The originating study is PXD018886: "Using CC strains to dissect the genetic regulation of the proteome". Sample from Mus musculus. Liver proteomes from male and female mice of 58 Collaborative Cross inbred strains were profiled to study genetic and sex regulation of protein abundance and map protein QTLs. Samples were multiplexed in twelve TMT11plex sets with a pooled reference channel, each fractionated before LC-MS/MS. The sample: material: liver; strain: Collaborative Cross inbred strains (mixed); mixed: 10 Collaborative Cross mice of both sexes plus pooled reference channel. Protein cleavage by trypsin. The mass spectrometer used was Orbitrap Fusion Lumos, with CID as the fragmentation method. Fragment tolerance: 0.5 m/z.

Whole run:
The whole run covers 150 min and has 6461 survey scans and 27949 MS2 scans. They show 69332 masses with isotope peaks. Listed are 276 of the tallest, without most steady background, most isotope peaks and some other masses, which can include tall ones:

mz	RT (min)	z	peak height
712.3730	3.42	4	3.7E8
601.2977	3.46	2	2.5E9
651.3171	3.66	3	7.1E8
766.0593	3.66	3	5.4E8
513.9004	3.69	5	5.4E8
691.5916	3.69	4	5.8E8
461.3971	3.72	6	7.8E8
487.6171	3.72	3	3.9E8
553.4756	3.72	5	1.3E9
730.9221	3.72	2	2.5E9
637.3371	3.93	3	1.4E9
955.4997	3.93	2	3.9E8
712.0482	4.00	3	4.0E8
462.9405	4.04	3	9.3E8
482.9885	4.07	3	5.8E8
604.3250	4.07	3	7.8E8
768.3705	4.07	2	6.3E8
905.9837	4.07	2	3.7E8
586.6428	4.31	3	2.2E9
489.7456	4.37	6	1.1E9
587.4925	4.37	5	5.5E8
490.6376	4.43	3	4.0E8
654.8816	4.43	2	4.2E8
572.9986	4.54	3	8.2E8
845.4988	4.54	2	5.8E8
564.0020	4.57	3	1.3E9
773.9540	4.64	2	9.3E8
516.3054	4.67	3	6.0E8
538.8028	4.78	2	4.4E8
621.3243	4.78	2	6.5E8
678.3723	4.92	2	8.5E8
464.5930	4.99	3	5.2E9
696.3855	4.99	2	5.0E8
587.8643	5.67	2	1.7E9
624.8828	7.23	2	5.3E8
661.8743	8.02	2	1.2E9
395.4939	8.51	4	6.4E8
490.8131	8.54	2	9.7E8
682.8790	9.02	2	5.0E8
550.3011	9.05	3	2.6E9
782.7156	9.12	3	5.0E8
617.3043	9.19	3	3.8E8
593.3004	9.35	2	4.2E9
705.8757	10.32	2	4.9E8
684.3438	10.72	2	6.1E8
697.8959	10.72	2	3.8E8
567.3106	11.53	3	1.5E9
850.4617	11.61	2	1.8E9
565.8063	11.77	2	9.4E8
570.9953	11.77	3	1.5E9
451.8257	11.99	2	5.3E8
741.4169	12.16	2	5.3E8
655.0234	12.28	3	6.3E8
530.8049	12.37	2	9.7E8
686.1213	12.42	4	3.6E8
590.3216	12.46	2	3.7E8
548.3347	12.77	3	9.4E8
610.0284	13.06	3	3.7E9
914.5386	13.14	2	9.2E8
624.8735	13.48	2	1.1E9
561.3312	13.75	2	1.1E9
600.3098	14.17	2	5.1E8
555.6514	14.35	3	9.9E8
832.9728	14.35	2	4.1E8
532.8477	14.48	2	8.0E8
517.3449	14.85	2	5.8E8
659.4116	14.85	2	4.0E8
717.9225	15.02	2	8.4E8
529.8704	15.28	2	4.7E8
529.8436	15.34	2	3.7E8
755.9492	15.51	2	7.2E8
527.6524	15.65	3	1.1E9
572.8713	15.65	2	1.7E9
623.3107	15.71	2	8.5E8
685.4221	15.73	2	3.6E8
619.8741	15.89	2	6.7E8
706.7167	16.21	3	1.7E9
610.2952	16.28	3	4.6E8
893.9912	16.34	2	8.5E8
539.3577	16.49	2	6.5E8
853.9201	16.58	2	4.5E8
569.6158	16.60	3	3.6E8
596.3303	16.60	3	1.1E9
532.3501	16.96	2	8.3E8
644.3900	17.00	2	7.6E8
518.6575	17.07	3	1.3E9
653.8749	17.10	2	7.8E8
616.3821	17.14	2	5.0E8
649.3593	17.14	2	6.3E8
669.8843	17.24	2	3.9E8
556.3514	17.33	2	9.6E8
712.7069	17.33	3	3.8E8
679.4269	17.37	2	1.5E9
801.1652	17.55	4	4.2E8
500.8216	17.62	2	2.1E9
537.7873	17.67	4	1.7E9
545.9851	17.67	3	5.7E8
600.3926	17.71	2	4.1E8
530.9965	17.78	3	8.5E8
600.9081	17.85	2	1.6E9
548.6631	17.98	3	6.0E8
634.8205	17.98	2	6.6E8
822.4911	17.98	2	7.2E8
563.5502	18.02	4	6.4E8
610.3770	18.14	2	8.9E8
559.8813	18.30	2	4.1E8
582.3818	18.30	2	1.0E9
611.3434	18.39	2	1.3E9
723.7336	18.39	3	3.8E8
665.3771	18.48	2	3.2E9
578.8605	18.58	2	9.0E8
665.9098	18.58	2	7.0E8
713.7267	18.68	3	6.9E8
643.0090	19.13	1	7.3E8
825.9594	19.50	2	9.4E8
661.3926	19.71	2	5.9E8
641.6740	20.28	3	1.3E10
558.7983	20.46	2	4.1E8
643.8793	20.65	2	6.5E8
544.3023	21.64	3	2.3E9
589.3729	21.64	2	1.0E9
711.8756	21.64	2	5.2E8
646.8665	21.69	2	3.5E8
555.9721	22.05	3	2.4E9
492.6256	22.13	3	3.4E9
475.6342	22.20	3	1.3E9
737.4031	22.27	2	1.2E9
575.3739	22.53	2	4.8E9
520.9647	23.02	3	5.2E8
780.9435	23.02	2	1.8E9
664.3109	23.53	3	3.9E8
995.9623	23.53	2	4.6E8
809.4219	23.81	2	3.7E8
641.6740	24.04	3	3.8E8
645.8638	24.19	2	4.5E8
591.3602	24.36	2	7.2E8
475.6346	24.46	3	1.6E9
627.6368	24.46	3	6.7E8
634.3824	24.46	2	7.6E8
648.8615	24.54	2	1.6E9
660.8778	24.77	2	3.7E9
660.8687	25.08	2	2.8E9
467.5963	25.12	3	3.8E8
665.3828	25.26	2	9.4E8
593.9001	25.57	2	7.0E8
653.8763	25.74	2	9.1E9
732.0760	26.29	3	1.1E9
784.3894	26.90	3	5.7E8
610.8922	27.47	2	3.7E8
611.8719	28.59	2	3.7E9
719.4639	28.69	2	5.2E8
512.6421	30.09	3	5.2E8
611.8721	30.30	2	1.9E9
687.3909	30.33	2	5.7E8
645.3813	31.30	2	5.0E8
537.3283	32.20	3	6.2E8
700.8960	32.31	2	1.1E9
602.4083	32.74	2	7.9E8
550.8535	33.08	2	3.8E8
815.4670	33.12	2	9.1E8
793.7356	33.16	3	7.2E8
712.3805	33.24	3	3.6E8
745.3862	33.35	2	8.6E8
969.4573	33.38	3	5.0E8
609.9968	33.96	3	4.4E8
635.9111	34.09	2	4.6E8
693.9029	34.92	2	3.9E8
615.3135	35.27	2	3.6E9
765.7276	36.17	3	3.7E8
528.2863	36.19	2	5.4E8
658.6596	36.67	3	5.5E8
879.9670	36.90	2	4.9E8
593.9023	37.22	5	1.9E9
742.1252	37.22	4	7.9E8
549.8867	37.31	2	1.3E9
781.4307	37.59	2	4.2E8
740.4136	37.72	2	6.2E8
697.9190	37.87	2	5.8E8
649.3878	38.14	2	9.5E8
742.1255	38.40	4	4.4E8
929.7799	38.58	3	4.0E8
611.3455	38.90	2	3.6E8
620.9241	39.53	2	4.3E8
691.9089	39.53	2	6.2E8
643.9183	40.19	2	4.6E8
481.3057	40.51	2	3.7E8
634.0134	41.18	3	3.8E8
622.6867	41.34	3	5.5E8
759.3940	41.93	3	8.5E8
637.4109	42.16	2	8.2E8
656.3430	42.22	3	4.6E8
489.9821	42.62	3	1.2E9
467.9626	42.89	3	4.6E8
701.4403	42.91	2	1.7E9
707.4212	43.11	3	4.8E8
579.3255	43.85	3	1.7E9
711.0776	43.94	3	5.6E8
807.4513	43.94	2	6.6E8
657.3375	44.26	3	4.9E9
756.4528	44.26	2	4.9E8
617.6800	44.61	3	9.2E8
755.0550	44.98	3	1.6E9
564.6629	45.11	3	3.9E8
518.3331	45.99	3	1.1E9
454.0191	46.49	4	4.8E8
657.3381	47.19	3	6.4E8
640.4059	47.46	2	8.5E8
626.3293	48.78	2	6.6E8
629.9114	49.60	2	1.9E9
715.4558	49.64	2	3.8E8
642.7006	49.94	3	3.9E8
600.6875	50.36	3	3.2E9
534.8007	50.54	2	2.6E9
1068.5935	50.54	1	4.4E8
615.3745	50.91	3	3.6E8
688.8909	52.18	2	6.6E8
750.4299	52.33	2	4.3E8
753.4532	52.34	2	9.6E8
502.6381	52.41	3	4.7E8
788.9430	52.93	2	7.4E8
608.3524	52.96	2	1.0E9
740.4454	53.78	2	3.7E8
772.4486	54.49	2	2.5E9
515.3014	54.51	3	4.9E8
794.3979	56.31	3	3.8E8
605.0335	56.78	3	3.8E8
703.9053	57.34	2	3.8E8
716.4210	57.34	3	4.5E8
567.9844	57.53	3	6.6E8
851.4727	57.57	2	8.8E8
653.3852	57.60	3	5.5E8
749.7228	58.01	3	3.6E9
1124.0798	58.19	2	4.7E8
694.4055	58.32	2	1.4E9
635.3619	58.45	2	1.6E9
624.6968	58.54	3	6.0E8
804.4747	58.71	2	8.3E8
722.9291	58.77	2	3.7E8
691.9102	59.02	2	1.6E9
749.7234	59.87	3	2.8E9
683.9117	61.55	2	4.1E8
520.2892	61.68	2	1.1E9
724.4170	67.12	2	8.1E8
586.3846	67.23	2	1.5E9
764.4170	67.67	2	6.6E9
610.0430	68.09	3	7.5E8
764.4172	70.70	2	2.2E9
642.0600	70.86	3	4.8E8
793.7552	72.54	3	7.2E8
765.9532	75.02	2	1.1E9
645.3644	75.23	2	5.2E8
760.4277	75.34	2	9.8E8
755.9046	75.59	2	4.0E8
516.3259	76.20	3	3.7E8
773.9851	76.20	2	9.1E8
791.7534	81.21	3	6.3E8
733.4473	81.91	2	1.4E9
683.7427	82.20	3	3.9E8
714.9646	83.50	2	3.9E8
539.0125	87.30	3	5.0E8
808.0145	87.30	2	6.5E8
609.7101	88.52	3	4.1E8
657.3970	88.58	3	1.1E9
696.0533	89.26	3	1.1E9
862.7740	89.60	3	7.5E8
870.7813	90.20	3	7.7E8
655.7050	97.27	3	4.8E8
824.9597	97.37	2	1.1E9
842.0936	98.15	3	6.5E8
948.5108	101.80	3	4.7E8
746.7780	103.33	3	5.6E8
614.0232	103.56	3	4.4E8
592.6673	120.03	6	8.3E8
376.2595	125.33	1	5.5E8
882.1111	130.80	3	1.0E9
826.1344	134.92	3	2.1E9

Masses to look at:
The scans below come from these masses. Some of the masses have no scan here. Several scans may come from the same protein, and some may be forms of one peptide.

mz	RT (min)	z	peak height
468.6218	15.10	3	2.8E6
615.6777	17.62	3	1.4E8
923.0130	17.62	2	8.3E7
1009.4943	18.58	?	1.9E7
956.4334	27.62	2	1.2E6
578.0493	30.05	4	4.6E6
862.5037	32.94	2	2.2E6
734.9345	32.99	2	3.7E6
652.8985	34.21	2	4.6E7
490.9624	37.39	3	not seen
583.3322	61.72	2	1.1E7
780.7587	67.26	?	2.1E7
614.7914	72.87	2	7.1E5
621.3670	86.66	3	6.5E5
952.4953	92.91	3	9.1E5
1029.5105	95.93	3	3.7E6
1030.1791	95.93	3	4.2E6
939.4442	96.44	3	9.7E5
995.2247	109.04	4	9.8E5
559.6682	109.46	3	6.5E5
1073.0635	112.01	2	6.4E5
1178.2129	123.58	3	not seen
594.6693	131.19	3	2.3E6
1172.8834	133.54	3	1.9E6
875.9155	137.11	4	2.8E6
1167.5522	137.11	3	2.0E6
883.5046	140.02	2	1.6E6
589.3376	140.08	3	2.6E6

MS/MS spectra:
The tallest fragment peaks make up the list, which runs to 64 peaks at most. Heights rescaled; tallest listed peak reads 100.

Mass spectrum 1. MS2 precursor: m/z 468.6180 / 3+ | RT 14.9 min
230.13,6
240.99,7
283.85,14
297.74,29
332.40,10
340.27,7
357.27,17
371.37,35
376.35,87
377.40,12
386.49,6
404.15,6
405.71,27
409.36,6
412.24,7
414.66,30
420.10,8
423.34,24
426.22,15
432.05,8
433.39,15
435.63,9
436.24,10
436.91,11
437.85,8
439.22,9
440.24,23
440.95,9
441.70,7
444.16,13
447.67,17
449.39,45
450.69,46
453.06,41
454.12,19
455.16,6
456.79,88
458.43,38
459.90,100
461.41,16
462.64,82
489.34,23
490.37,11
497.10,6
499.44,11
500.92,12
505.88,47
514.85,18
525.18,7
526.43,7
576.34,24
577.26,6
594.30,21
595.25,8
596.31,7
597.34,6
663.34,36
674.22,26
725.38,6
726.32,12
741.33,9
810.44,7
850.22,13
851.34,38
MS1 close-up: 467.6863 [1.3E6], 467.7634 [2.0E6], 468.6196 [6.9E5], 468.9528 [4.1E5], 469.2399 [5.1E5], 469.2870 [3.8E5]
Candidates:
  (+229.16)-HNLFSSIK(+229.16) | 99%
Annotated peaks:
y1	376.35
y2	489.34
y3	576.34
y4	663.34
y4++	332.40
b3	594.30
b3++	297.74
b4	741.33
b4++	371.37
b5++	414.66
b6++	458.43
b7++	514.85
b6-H2O++	449.39
b7-H2O++	505.88
y5++ or b5-H2O++	405.71
y1 isotope	377.40
b3 isotope	595.25

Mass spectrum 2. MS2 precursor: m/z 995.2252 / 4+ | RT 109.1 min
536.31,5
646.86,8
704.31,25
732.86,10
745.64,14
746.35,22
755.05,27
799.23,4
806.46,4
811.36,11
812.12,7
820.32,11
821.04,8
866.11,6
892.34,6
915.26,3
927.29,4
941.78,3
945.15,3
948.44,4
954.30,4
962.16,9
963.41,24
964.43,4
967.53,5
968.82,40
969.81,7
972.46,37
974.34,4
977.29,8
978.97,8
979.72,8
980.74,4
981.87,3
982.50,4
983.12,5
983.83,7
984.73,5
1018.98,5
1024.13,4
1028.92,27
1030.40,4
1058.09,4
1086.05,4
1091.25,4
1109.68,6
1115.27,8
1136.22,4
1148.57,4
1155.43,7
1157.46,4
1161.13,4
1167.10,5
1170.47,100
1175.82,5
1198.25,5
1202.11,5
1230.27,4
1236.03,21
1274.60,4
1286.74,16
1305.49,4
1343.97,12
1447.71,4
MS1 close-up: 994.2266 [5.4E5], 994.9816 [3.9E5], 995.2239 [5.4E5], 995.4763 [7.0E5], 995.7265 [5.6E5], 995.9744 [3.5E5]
Candidates:
  (+229.16)-AHC(+57.02)LSEVEHDTMPADLPAIAADFVEDQEVC(+57.02)K(+229.16) with a sodium ion in place of a proton (+21.982 Da) (unlocalised) | 90%
Annotated peaks:
y2	536.31
y5	892.34
y15++	972.46
y16++	1028.92
y17++	1086.05
y19++	1170.47
y20++	1236.03
y22++	1343.97
b8	1155.43
b10++	704.31
b11++	755.05
b15++	962.16
b21++	1230.27
y4-H2O	746.35
y24-H2O+++	978.97
b9-H2O	1274.60
y15-H2O++ or y15-NH3++	963.41

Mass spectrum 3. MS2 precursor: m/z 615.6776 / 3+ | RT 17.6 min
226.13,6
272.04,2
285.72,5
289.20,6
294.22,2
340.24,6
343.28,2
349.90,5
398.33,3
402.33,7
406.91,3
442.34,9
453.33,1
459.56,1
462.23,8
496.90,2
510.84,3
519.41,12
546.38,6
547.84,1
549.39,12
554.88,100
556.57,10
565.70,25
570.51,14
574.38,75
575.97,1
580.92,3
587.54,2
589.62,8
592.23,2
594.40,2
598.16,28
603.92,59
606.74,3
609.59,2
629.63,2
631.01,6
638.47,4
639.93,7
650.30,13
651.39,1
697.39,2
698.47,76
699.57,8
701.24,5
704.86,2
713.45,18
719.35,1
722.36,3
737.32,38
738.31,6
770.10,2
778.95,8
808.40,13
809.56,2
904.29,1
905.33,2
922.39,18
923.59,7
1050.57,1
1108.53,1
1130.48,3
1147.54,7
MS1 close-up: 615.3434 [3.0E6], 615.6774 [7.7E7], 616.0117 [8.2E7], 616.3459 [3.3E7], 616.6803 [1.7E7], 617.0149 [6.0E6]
Candidates:
  (+229.16)-LVQQPQNASTFINR | 99%
Annotated peaks:
y2	289.20
y3	402.33
y4	549.39
y5	650.30
y6	737.32
y7	808.40
y8	922.39
y9	1050.57
y10	1147.54
y10++	574.38
y11++	638.47
b2	442.34
b3	570.51
b4	698.47
b7++	519.41
b8++	554.88
b9++	598.16
b11++	722.36
b12++	778.95
b9-H2O++	589.62
b10-H2O++	639.93
b11-H2O++	713.45
b12-H2O++	770.10
y8++ or b6++	462.23
y10-H2O++ or y10-NH3++	565.70
y5 isotope	651.39
b4 isotope	699.57
y6 isotope	738.31
y7 isotope	809.56

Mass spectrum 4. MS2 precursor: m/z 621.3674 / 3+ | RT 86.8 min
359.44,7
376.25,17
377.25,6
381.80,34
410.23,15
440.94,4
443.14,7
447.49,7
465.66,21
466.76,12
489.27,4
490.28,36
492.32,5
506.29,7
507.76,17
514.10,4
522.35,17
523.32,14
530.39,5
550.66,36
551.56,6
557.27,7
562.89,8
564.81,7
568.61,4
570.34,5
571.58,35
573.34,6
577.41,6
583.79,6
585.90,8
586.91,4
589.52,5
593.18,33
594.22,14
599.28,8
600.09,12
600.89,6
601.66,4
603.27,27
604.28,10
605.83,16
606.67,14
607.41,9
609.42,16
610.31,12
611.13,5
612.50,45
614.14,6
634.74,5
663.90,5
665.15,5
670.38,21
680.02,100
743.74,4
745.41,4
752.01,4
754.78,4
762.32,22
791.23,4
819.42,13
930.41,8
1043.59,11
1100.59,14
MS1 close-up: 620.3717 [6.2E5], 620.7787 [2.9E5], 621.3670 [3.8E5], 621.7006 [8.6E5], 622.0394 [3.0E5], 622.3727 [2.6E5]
Candidates:
  (+229.16)-DYLPLVLGPAAM(+15.99)K(+229.16) | 99%
Annotated peaks:
y1	376.25
y5	762.32
y5++	381.80
y6	819.42
y6++	410.23
b6	930.41
b6++	465.66
b7	1043.59
b7++	522.35
b8	1100.59
b8++	550.66
b9++	599.28
b11++	670.38
y5-NH3	745.41
b2-H2O	490.28
b3-H2O	603.27
a3	593.18
y1 isotope	377.25
b3-H2O isotope	604.28

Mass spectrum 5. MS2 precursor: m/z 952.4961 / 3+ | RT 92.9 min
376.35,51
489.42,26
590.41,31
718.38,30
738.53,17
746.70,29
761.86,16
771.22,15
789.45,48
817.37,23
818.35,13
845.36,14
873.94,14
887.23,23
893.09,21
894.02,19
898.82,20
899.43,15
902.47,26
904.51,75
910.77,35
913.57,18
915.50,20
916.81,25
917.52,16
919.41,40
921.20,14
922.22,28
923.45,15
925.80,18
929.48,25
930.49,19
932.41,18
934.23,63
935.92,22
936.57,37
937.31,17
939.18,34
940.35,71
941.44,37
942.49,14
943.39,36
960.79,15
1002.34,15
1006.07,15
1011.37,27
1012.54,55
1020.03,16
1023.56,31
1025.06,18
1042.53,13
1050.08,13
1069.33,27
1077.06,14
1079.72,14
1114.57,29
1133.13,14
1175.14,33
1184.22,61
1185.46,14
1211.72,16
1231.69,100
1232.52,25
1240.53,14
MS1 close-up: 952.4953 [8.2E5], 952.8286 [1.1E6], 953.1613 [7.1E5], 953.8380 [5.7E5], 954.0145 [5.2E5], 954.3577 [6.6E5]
Candidates:
  (+229.16)-AGM(+15.99)AAVASPISNC(+57.02)DLESFAQTLK(+229.16) | 99%
Annotated peaks:
y1	376.35
y2	489.42
y3	590.41
y4	718.38
y5	789.45
y6	936.57
y7	1023.56
y11++	771.22
y16++	1020.03
b7	817.37
b8	904.51
b10	1114.57
b13++	738.53
b17++	960.79
b21++	1184.22
b18-H2O++	1025.06
b21-H2O++	1175.14
b22-H2O++	1231.69
b22++ or y21-H2O++	1240.53
b7 isotope	818.35

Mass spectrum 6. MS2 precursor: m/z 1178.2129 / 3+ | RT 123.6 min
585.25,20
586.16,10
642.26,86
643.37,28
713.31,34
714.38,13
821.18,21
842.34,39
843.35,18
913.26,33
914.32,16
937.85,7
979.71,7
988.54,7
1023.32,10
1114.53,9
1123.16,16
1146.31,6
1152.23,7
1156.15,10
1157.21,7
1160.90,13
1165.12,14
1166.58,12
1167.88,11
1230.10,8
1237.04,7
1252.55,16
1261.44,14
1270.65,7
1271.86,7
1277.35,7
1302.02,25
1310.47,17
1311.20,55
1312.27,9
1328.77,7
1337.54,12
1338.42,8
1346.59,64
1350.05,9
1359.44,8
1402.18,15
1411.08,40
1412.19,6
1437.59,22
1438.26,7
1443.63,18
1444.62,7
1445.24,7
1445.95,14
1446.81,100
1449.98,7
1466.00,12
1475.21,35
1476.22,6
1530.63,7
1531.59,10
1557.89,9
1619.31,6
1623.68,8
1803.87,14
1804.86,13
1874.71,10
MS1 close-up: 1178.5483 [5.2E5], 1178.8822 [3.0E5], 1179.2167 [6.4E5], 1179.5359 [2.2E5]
Candidates:
  (+229.16)-AC(+57.02)QTMGTGM(+15.99)M(+15.99)LSSWATSSIEEVAEAGPEALR | 60%
  (+229.16)-AC(+57.02)QTM(+15.99)GTGM(+15.99)MLSSWATSSIEEVAEAGPEALR | 20%
  (+229.16)-AC(+57.02)QTM(+15.99)GTGMM(+15.99)LSSWATSSIEEVAEAGPEALR | 10%
Too few site-determining ions to place the modification firmly.
Annotated peaks (best match):
y5	585.25
y6	642.26
y7	713.31
y8	842.34
y9	913.26
y12	1270.65
y15	1557.89
y24++	1277.35
b5	821.18
b11	1443.63
b12	1530.63
b14	1803.87
b15	1874.71
b15++	937.85
b16++	988.54
b21++	1261.44
b22++	1310.47
b23++	1346.59
b24++	1411.08
b25++	1445.95
b29++	1623.68
b19-H2O++	1123.16
y22-H2O++ or b9-NH3	1166.58
y5 isotope	586.16
y6 isotope	643.37
y7 isotope	714.38
y8 isotope	843.35
y9 isotope	914.32
b11 isotope	1444.62
b14 isotope	1804.86

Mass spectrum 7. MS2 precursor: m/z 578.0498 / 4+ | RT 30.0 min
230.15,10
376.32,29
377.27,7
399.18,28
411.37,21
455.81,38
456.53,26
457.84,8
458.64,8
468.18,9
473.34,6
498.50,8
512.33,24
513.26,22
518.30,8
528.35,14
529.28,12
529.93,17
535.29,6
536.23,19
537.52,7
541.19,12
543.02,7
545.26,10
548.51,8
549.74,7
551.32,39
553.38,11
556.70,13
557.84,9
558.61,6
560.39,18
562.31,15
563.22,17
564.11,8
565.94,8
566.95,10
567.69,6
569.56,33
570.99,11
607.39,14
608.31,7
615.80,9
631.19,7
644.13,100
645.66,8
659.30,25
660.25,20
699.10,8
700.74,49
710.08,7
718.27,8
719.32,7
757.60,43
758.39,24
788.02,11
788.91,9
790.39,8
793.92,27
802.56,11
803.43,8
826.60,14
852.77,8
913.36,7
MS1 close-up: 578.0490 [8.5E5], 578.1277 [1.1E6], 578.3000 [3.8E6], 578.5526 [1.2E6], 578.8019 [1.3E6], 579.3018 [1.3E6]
Candidates:
  (+229.16)-ANLMHNLGGEEVSVAC(+57.02)K(+229.16), carrying a sodium ion in place of a proton (+21.982 Da) at an undetermined site | 90%
Annotated peaks:
y1	376.32
y2	536.23
y3	607.39
y9++	615.80
y10++	644.13
y11++	700.74
y12++	757.60
y13+++	551.32
b3	528.35
b4	659.30
b6++	455.81
b7++	512.33
b8++	541.19
b9++	569.56
b13++	802.56
y2-H2O	518.30
y1 isotope	377.27
y3 isotope	608.31

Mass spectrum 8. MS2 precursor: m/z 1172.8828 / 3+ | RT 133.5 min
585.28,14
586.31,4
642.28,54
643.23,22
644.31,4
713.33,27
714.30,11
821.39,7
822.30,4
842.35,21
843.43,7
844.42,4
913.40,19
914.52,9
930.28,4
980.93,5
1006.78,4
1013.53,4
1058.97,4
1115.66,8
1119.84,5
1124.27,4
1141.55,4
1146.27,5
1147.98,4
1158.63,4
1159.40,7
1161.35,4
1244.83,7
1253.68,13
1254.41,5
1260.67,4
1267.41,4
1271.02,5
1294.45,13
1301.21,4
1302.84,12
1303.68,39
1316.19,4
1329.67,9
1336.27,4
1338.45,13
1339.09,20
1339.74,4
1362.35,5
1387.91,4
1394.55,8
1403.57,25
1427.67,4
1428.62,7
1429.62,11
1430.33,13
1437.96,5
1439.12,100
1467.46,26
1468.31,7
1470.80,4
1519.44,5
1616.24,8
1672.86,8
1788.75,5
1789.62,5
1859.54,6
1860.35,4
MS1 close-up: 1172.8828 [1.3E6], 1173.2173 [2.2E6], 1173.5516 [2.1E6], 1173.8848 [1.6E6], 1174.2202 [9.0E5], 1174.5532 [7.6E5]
Candidates:
  (+229.16)-AC(+57.02)QTMGTGM(+15.99)MLSSWATSSIEEVAEAGPEALR | 45%
  (+229.16)-AC(+57.02)QTMGTGMM(+15.99)LSSWATSSIEEVAEAGPEALR | 35%
  (+229.16)-AC(+57.02)QTM(+15.99)GTGMMLSSWATSSIEEVAEAGPEALR | 10%
Too few site-determining ions to place the modification firmly.
Annotated peaks (best match):
y5	585.28
y6	642.28
y7	713.33
y8	842.35
y9	913.40
y11	1141.55
y14	1470.80
b11	1427.67
b22++	1302.84
b23++	1338.45
y22-H2O++	1158.63
y24-H2O++	1260.67
b25-H2O++ or b25-NH3++	1429.62
y5 isotope	586.31
y6 isotope	643.23
y7 isotope	714.30
y8 isotope	843.43
y9 isotope	914.52

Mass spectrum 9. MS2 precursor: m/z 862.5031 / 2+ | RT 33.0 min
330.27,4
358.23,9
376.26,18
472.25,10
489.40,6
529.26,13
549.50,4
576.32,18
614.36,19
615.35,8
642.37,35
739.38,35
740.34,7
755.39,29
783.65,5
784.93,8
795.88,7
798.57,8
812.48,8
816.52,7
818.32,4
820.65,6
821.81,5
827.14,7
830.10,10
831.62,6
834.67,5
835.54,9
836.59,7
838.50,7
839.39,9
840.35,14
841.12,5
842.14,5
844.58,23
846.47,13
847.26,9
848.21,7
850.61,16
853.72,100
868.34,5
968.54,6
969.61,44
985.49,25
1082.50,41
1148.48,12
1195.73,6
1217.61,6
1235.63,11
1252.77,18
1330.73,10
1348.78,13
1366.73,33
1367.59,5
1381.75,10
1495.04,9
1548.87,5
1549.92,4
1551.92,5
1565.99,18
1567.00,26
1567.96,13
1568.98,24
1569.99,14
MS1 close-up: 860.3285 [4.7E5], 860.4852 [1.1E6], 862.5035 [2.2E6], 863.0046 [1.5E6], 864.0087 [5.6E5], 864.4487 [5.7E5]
Candidates:
  (+229.16)-QNGIITEYSLK(+229.16) | 99%
Annotated peaks:
y1	376.26
y2	489.40
y3	576.32
y4	739.38
y5	868.34
y6	969.61
y7	1082.50
y8	1195.73
y9	1252.77
y10	1366.73
b1	358.23
b2	472.25
b3	529.26
b4	642.37
b5	755.39
b7	985.49
b8	1148.48
b9	1235.63
b6-H2O	838.50
b6-NH3	839.39
b7-NH3	968.54
b9-H2O	1217.61
b10-H2O	1330.73
a1	330.27
a4	614.36
b10 or y10-H2O	1348.78
precursor-H2O++	853.72
y4 isotope	740.34
y10 isotope	1367.59

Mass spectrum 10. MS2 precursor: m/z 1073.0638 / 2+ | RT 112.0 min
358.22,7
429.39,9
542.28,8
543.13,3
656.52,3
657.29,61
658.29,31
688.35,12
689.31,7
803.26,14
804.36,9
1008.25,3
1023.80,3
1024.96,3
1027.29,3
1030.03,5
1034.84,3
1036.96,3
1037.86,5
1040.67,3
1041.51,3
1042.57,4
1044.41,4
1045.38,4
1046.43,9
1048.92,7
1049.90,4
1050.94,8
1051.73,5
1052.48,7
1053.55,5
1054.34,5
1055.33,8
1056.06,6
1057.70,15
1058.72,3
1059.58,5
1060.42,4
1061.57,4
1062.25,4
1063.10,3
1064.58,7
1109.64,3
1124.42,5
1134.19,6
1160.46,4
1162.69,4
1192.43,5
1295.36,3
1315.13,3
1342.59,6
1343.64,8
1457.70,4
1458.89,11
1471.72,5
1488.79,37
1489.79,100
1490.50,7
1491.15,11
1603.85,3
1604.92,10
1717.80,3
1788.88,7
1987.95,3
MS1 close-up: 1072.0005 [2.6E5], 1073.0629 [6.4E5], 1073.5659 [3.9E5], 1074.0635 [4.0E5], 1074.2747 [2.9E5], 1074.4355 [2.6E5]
Candidates:
  (+229.16)-QAIDPSLSWDDITWLR | 90%
Annotated peaks:
y5	688.35
y6	803.26
y12	1488.79
y13	1603.85
b1	358.22
b2	429.39
b3	542.28
b4	657.29
b10	1342.59
b11	1457.70
y12-NH3	1471.72
b3 isotope	543.13
b4 isotope	658.29
y5 isotope	689.31
y6 isotope	804.36

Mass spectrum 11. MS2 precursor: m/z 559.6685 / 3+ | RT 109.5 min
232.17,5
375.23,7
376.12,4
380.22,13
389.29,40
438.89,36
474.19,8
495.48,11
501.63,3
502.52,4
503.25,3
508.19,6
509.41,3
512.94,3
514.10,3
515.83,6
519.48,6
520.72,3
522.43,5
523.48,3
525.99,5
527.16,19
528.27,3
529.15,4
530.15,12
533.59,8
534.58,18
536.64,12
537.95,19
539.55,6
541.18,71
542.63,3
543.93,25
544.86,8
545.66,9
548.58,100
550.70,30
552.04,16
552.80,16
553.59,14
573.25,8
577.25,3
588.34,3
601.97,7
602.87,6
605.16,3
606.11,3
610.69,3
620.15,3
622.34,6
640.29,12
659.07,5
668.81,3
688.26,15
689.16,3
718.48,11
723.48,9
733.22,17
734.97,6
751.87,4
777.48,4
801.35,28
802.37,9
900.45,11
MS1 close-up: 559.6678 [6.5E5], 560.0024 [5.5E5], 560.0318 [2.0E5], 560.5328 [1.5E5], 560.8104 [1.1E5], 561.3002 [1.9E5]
Candidates:
  (+229.16)-LPISHVLDVLEGR | 99%
Annotated peaks:
y2	232.17
y4	474.19
y5	573.25
y6	688.26
y7	801.35
y8	900.45
b4	640.29
b5	777.48
b5++	389.29
b6++	438.89
b7++	495.48
b8++	552.80
b11++	723.48
b12++	751.87
b4-H2O	622.34
b8-H2O++	543.93
y6 isotope	689.16
y7 isotope	802.37

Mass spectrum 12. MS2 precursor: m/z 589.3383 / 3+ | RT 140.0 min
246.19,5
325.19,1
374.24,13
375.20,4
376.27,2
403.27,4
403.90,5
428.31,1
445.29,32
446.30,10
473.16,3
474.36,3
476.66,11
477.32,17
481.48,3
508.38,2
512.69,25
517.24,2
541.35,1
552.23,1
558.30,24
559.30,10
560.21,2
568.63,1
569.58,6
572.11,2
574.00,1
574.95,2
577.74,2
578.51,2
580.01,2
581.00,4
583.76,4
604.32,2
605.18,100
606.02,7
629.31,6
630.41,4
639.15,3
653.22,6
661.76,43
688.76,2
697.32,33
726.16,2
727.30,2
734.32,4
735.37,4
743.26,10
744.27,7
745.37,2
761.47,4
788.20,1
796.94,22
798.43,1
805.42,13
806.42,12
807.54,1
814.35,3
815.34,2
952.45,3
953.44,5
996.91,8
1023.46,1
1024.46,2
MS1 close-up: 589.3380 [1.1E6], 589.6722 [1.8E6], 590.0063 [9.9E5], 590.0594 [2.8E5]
Candidates:
  (+229.16)-MLLFAFANALAQAR | 99%
Annotated peaks:
y2	246.19
y3	374.24
y4	445.29
y5	558.30
y6	629.31
y7	743.26
y8	814.35
y9++	481.48
b4	734.32
b5	805.42
b6	952.45
b6++	476.66
b7++	512.69
b9++	605.18
b10++	661.76
b11++	697.32
b13++	796.94
y3 isotope	375.20

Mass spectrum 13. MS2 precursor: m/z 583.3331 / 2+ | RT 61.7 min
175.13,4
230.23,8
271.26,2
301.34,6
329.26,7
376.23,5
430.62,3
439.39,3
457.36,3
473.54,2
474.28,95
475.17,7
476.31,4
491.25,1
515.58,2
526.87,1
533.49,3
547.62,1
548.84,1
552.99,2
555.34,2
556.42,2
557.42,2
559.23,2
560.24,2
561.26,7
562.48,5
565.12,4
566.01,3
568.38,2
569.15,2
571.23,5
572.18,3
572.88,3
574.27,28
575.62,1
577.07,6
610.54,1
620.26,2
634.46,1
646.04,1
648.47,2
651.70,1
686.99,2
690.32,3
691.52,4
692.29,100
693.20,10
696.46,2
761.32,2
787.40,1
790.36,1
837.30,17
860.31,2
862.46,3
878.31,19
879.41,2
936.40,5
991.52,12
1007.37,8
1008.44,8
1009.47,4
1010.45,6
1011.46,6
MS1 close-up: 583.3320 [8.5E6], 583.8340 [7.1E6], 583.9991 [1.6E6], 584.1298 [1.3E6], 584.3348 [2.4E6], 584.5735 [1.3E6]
Candidates:
  (+229.16)-VFTDWLR | 99%
Annotated peaks:
y1	175.13
y3	474.28
y5	690.32
y6	837.30
b1	329.26
b2	476.31
b4	692.29
b5	878.31
b6	991.52
y4-H2O	571.23
b3-H2O	559.23
a1	301.34
precursor-H2O++	574.27
y3 isotope	475.17
b4 isotope	693.20
b5 isotope	879.41

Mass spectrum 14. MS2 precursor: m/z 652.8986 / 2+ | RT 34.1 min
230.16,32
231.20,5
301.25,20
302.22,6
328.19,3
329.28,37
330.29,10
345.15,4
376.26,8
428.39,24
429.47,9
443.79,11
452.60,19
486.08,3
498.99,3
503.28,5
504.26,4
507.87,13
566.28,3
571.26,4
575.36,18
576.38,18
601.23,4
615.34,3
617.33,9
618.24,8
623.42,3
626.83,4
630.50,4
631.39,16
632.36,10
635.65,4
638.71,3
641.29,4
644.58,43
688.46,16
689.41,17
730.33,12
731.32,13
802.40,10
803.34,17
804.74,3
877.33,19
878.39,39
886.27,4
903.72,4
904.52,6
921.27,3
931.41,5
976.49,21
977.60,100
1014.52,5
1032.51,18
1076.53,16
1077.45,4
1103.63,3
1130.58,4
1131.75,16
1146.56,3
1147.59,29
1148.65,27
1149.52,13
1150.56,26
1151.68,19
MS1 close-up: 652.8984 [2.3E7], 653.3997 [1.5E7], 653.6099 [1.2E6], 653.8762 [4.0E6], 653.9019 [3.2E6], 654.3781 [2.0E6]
Candidates:
  (+229.16)-VVFLNTQVR | 99%
Annotated peaks:
y4	503.28
y5	617.33
y6	730.33
y7	877.33
y8	976.49
b1	329.28
b2	428.39
b3	575.36
b4	688.46
b5	802.40
b6	903.72
b8	1130.58
b7-NH3	1014.52
a1	301.25
b2 isotope	429.47

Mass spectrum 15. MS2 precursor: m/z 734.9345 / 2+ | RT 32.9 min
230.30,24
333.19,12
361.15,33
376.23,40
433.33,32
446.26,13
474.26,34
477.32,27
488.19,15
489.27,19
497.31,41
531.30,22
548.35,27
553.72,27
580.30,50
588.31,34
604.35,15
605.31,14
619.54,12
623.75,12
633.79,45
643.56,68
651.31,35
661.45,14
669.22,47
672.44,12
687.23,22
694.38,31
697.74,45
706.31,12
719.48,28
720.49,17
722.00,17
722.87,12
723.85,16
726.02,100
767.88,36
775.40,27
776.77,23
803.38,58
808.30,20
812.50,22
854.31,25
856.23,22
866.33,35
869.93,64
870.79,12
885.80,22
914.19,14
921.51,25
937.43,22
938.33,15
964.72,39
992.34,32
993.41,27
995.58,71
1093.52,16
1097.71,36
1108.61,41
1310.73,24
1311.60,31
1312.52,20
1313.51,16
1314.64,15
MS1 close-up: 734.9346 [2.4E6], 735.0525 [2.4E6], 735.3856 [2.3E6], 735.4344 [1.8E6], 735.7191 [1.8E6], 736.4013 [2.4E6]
Candidates:
  (+229.16)-MIGYNLATK(+229.16) | 99%
Annotated peaks:
y1	376.23
y2	477.32
y3	548.35
y4	661.45
y5	775.40
y7	995.58
y8	1108.61
b1	361.15
b2	474.26
b3	531.30
b4	694.38
b5	808.30
b6	921.51
b8	1093.52
a1	333.19
a2	446.26
precursor-H2O++	726.02

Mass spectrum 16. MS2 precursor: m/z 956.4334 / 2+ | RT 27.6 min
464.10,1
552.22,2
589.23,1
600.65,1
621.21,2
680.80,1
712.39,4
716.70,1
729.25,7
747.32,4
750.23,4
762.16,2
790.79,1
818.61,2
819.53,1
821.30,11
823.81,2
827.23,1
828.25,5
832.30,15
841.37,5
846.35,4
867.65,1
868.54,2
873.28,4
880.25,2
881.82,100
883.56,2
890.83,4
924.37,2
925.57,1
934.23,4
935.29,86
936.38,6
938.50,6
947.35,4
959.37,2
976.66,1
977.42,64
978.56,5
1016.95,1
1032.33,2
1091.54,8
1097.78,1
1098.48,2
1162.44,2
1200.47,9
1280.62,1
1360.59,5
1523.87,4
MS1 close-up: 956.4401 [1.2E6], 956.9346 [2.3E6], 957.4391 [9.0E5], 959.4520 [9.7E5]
Candidates:
  (+229.16)-C(+57.02)C(+57.02)AEANPPAC(+57.02)YGTVL | 99%
Annotated peaks:
y5	552.22
y6	712.39
y8	880.25
y9	977.42
y10	1091.54
b3	621.21
b4	750.23
b5	821.30
b6	935.29
b9	1200.47
b10	1360.59
precursor-H2O++	947.35
b6 isotope	936.38
y9 isotope	978.56

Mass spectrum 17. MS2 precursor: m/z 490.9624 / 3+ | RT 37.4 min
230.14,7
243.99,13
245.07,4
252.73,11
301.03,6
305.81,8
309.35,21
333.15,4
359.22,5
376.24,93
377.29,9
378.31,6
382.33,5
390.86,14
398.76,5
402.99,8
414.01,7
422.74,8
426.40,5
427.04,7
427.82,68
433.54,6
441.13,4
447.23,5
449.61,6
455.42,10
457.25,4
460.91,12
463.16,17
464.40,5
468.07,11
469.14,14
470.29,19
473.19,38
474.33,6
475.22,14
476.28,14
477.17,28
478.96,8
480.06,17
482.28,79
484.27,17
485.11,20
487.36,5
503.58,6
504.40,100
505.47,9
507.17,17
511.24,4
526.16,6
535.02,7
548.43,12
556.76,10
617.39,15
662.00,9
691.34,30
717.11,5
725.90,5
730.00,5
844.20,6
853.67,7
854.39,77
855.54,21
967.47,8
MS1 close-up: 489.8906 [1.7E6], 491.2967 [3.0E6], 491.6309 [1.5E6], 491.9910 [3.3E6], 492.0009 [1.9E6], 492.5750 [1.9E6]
Candidates:
  (+229.16)-NLYAYIQK(+229.16) | 99%
Annotated peaks:
y1	376.24
y2	504.40
y2++	252.73
y3	617.39
y3++	309.35
y4++	390.86
y5++	426.40
b2	457.25
b4	691.34
b5	854.39
b5++	427.82
b6	967.47
b6++	484.27
b7++	548.43
y1-NH3	359.22
y2-NH3	487.36
b6-H2O++	475.22
precursor-H2O+++	485.11
y1 isotope	377.29
y2 isotope	505.47
b5 isotope	855.54

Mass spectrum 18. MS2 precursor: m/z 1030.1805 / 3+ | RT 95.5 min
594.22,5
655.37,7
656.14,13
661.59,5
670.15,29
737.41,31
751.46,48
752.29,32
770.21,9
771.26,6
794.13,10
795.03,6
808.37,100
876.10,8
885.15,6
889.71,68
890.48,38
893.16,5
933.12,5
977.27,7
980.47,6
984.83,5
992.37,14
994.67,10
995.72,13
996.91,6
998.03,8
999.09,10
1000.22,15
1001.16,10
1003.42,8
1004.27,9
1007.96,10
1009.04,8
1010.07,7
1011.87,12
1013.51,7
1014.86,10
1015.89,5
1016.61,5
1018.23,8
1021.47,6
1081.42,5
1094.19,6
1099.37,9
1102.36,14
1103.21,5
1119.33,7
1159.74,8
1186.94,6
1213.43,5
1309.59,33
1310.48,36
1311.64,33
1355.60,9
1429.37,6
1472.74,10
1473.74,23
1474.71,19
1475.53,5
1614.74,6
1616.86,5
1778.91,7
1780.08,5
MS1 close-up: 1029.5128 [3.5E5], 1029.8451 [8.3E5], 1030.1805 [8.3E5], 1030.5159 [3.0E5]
Candidates:
  (+229.16)-HGGLSLVQTTDYIYPIVDDPYM(+15.99)MGR selected as M+2 | 50%
  (+229.16)-HGGLSLVQTTDYIYPIVDDPYMM(+15.99)GR selected as M+2 | 50%
Too few site-determining ions to place the modification firmly.
Annotated peaks (best match):
y6	770.21
y7	885.15
y8	1000.22
y9	1099.37
y11	1309.59
y12	1472.74
b4	594.22
b8	1021.47
b11++	670.15
b12++	751.46
b13	1614.74
b13++	808.37
b14++	889.71
b16++	994.67
y5-NH3	656.14
y9-H2O	1081.42
b8-H2O	1003.42
y6 isotope	771.26
y8 isotope	1001.16

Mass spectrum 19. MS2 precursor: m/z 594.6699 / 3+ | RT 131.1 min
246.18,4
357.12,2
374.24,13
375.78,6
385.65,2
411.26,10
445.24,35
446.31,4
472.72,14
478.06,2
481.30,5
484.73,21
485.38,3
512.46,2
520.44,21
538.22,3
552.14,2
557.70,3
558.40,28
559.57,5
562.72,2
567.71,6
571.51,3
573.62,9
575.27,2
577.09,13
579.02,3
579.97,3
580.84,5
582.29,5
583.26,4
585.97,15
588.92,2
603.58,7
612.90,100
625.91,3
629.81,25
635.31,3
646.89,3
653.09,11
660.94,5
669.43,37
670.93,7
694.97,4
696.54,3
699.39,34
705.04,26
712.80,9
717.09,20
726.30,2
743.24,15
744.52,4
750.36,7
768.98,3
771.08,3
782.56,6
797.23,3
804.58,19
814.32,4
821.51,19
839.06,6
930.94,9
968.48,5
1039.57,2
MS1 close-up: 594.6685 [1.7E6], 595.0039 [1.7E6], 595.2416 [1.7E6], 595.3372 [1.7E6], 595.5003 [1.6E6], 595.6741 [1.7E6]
Relative to scan 12, the neutral mass is about 15.99 Da heavier. The peaks in common include that scan's y2, y3, y4, y5, y7 and y9++. Shifted by that mass, divided by the ion's charge: that scan's b4 to 750.36, b5 to 821.51, b6 to 968.48, b7++ to 520.44, b9++ to 612.90.
Candidates:
  (+229.16)-M(+15.99)LLFAFANALAQAR | 99%
Annotated peaks:
y2	246.18
y3	374.24
y4	445.24
y5	558.40
y7	743.24
y9++	481.30
y12++	646.89
b4	750.36
b5	821.51
b5++	411.26
b6	968.48
b7	1039.57
b7++	520.44
b9++	612.90
b10++	669.43
b11++	705.04
b12++	768.98
b13++	804.58
y4 isotope	446.31
y5 isotope	559.57

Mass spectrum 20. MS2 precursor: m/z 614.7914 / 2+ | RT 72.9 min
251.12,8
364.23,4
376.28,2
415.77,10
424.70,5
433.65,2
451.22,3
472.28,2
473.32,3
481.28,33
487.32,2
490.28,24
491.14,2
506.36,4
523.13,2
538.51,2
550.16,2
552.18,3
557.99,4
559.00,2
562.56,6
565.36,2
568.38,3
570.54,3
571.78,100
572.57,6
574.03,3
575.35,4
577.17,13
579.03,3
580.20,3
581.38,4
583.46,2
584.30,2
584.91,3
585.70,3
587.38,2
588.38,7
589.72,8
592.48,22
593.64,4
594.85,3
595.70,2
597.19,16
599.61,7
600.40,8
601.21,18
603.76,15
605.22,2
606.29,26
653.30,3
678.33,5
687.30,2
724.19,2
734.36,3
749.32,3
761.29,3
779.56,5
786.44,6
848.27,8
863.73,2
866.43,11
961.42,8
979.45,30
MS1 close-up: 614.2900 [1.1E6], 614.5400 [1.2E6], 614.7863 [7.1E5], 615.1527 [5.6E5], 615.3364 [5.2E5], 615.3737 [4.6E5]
Candidates: none found

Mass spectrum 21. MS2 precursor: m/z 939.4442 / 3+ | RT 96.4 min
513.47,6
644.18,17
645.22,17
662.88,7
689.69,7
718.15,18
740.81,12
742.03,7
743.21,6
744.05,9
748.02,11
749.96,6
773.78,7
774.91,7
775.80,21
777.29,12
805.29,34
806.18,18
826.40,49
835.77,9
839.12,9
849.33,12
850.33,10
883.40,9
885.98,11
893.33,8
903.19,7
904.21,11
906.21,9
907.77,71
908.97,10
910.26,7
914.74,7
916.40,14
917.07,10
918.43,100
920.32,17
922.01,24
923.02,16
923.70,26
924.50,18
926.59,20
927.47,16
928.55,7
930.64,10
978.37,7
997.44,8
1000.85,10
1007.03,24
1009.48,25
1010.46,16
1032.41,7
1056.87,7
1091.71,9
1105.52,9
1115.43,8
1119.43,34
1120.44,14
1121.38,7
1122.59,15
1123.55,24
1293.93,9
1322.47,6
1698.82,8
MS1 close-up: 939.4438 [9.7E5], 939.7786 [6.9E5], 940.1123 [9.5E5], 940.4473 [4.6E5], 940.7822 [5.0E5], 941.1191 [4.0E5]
Candidates:
  (+229.16)-M(+15.99)VNQSPGC(+57.02)PDYSILSFMGAFHGR | 90%
Annotated peaks:
y6	644.18
y9	1009.48
y10	1122.59
y12	1322.47
y15++	849.33
b4	718.15
b5	805.29
b8	1119.43
b11++	748.02
b18++	1115.43
y16-H2O++	920.32
y18-H2O++	997.44
a5	777.29
b14++ or y8-H2O	904.21
b5 isotope	806.18
y9 isotope	1010.46
b8 isotope	1120.44

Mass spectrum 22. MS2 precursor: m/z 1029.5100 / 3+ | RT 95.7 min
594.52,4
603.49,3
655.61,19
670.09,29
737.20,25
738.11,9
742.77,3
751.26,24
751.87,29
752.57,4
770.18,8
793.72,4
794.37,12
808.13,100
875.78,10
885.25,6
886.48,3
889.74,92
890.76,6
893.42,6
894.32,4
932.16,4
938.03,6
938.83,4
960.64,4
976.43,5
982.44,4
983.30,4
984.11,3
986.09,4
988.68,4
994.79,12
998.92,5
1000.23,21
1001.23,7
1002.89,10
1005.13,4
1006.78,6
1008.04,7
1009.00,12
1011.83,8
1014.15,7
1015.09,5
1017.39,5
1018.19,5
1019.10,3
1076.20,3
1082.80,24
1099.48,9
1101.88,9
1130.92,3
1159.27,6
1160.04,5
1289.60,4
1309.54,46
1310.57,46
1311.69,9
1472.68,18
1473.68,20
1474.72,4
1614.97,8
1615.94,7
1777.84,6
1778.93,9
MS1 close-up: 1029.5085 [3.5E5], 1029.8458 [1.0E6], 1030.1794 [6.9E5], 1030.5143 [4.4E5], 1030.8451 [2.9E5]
Candidates:
  (+229.16)-HGGLSLVQTTDYIYPIVDDPYM(+15.99)MGR | 50%
  (+229.16)-HGGLSLVQTTDYIYPIVDDPYMM(+15.99)GR | 50%
Too few site-determining ions to place the modification firmly.
Annotated peaks (best match):
y6	770.18
y7	885.25
y8	1000.23
y9	1099.48
y11	1309.54
y11++	655.61
y12	1472.68
y12++	737.20
b6	794.37
b7	893.42
b11++	670.09
b12++	751.87
b13	1614.97
b13++	808.13
b14	1777.84
b14++	889.74
b15++	938.03
b16++	994.79
b18++	1101.88
b19++	1159.27
a11	1310.57
y8 isotope	1001.23
b13 isotope	1615.94

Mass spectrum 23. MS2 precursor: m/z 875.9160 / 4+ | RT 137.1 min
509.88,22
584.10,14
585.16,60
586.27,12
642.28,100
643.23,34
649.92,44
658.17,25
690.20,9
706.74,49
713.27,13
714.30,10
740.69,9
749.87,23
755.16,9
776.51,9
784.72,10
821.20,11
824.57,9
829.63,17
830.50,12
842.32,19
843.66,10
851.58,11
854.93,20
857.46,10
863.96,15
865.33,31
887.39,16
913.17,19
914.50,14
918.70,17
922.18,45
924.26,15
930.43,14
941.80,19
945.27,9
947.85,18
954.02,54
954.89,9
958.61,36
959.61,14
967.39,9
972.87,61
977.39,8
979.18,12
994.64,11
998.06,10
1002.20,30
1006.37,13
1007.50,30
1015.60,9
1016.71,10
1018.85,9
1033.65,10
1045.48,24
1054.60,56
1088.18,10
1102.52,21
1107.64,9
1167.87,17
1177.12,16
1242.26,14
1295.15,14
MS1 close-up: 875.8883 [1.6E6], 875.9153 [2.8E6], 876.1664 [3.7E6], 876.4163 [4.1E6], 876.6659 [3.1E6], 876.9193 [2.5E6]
Candidates:
  (+229.16)-AC(+57.02)QTMGTGMMLSSWATSSIEEVAEAGPEALR | 99%
Annotated peaks:
y5	585.16
y6	642.28
y7	713.27
y8	842.32
y17++	865.33
y18++	958.61
y19++	1002.20
y20++	1045.48
b4	690.20
b5	821.20
b7	979.18
b10++	649.92
b15++	922.18
b16++	972.87
y5 isotope	586.27
y6 isotope	643.23

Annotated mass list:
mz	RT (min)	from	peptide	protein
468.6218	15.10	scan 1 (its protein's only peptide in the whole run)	(+229.16)-HNLFSSIK(+229.16)	Vps41 (rests on one peptide)
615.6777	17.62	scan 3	(+229.16)-LVQQPQNASTFINR	Abat
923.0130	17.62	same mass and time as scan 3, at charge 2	(+229.16)-LVQQPQNASTFINR	Abat
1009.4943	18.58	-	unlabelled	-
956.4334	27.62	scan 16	(+229.16)-C(+57.02)C(+57.02)AEANPPAC(+57.02)YGTVL	Alb
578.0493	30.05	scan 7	(+229.16)-ANLMHNLGGEEVSVAC(+57.02)K(+229.16) with a sodium ion in place of a proton (+21.982 Da) (unlocalised)	Ahsg
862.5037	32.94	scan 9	(+229.16)-QNGIITEYSLK(+229.16)	Ptprd
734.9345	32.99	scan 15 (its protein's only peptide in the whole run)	(+229.16)-MIGYNLATK(+229.16)	Suclg2 (rests on one peptide)
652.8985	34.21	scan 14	(+229.16)-VVFLNTQVR	Cpn2
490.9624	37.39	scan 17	(+229.16)-NLYAYIQK(+229.16)	Ptprd
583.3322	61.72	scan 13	(+229.16)-VFTDWLR	Brat1
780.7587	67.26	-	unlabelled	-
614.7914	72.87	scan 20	unlabelled	-
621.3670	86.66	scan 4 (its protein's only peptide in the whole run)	(+229.16)-DYLPLVLGPAAM(+15.99)K(+229.16)	Mpo (rests on one peptide)
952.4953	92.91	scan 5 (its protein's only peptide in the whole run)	(+229.16)-AGM(+15.99)AAVASPISNC(+57.02)DLESFAQTLK(+229.16)	Slc27a4 (rests on one peptide)
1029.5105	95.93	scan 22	(+229.16)-HGGLSLVQTTDYIYPIVDDPYM(+15.99)MGR (site uncertain)	Sephs1
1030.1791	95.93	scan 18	(+229.16)-HGGLSLVQTTDYIYPIVDDPYM(+15.99)MGR selected as M+2 (site uncertain)	Sephs1
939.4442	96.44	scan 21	(+229.16)-M(+15.99)VNQSPGC(+57.02)PDYSILSFMGAFHGR	Abat
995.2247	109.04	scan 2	(+229.16)-AHC(+57.02)LSEVEHDTMPADLPAIAADFVEDQEVC(+57.02)K(+229.16) with a sodium ion in place of a proton (+21.982 Da); the site is not settled	Alb
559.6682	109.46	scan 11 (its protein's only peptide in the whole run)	(+229.16)-LPISHVLDVLEGR	Jmjd7 (rests on one peptide)
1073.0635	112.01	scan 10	(+229.16)-QAIDPSLSWDDITWLR	Hao1
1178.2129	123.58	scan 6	(+229.16)-AC(+57.02)QTMGTGM(+15.99)M(+15.99)LSSWATSSIEEVAEAGPEALR (site uncertain)	Hao1
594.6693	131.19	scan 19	(+229.16)-M(+15.99)LLFAFANALAQAR	Mrpl37
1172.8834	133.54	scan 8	(+229.16)-AC(+57.02)QTMGTGM(+15.99)MLSSWATSSIEEVAEAGPEALR (site uncertain)	Hao1
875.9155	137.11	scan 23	(+229.16)-AC(+57.02)QTMGTGMMLSSWATSSIEEVAEAGPEALR	Hao1
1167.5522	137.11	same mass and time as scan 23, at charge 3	(+229.16)-AC(+57.02)QTMGTGMMLSSWATSSIEEVAEAGPEALR	Hao1
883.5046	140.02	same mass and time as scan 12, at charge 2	(+229.16)-MLLFAFANALAQAR	Mrpl37
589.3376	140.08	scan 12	(+229.16)-MLLFAFANALAQAR	Mrpl37

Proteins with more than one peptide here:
- Scans 2 and 16: 2 peptides of Albumin (Alb, P07724). These scans cover residues 311-341 and 384-398 of its 608 residues.
- Scans 3 and 21: 2 peptides of 4-aminobutyrate aminotransferase, mitochondrial (Abat, P61922). These scans cover residues 115-128 and 198-220 of its 500 residues.
- Scans 6, 8, 10 and 23: 2 peptides of 2-Hydroxyacid oxidase 1 (Hao1, Q9WU19). These scans cover residues 97-127 and 211-226 of its 370 residues.
- Scans 9 and 17: 2 peptides of Receptor-type tyrosine-protein phosphatase delta (Ptprd, Q64487). These scans cover residues 638-648 and 1624-1631 of its 1912 residues.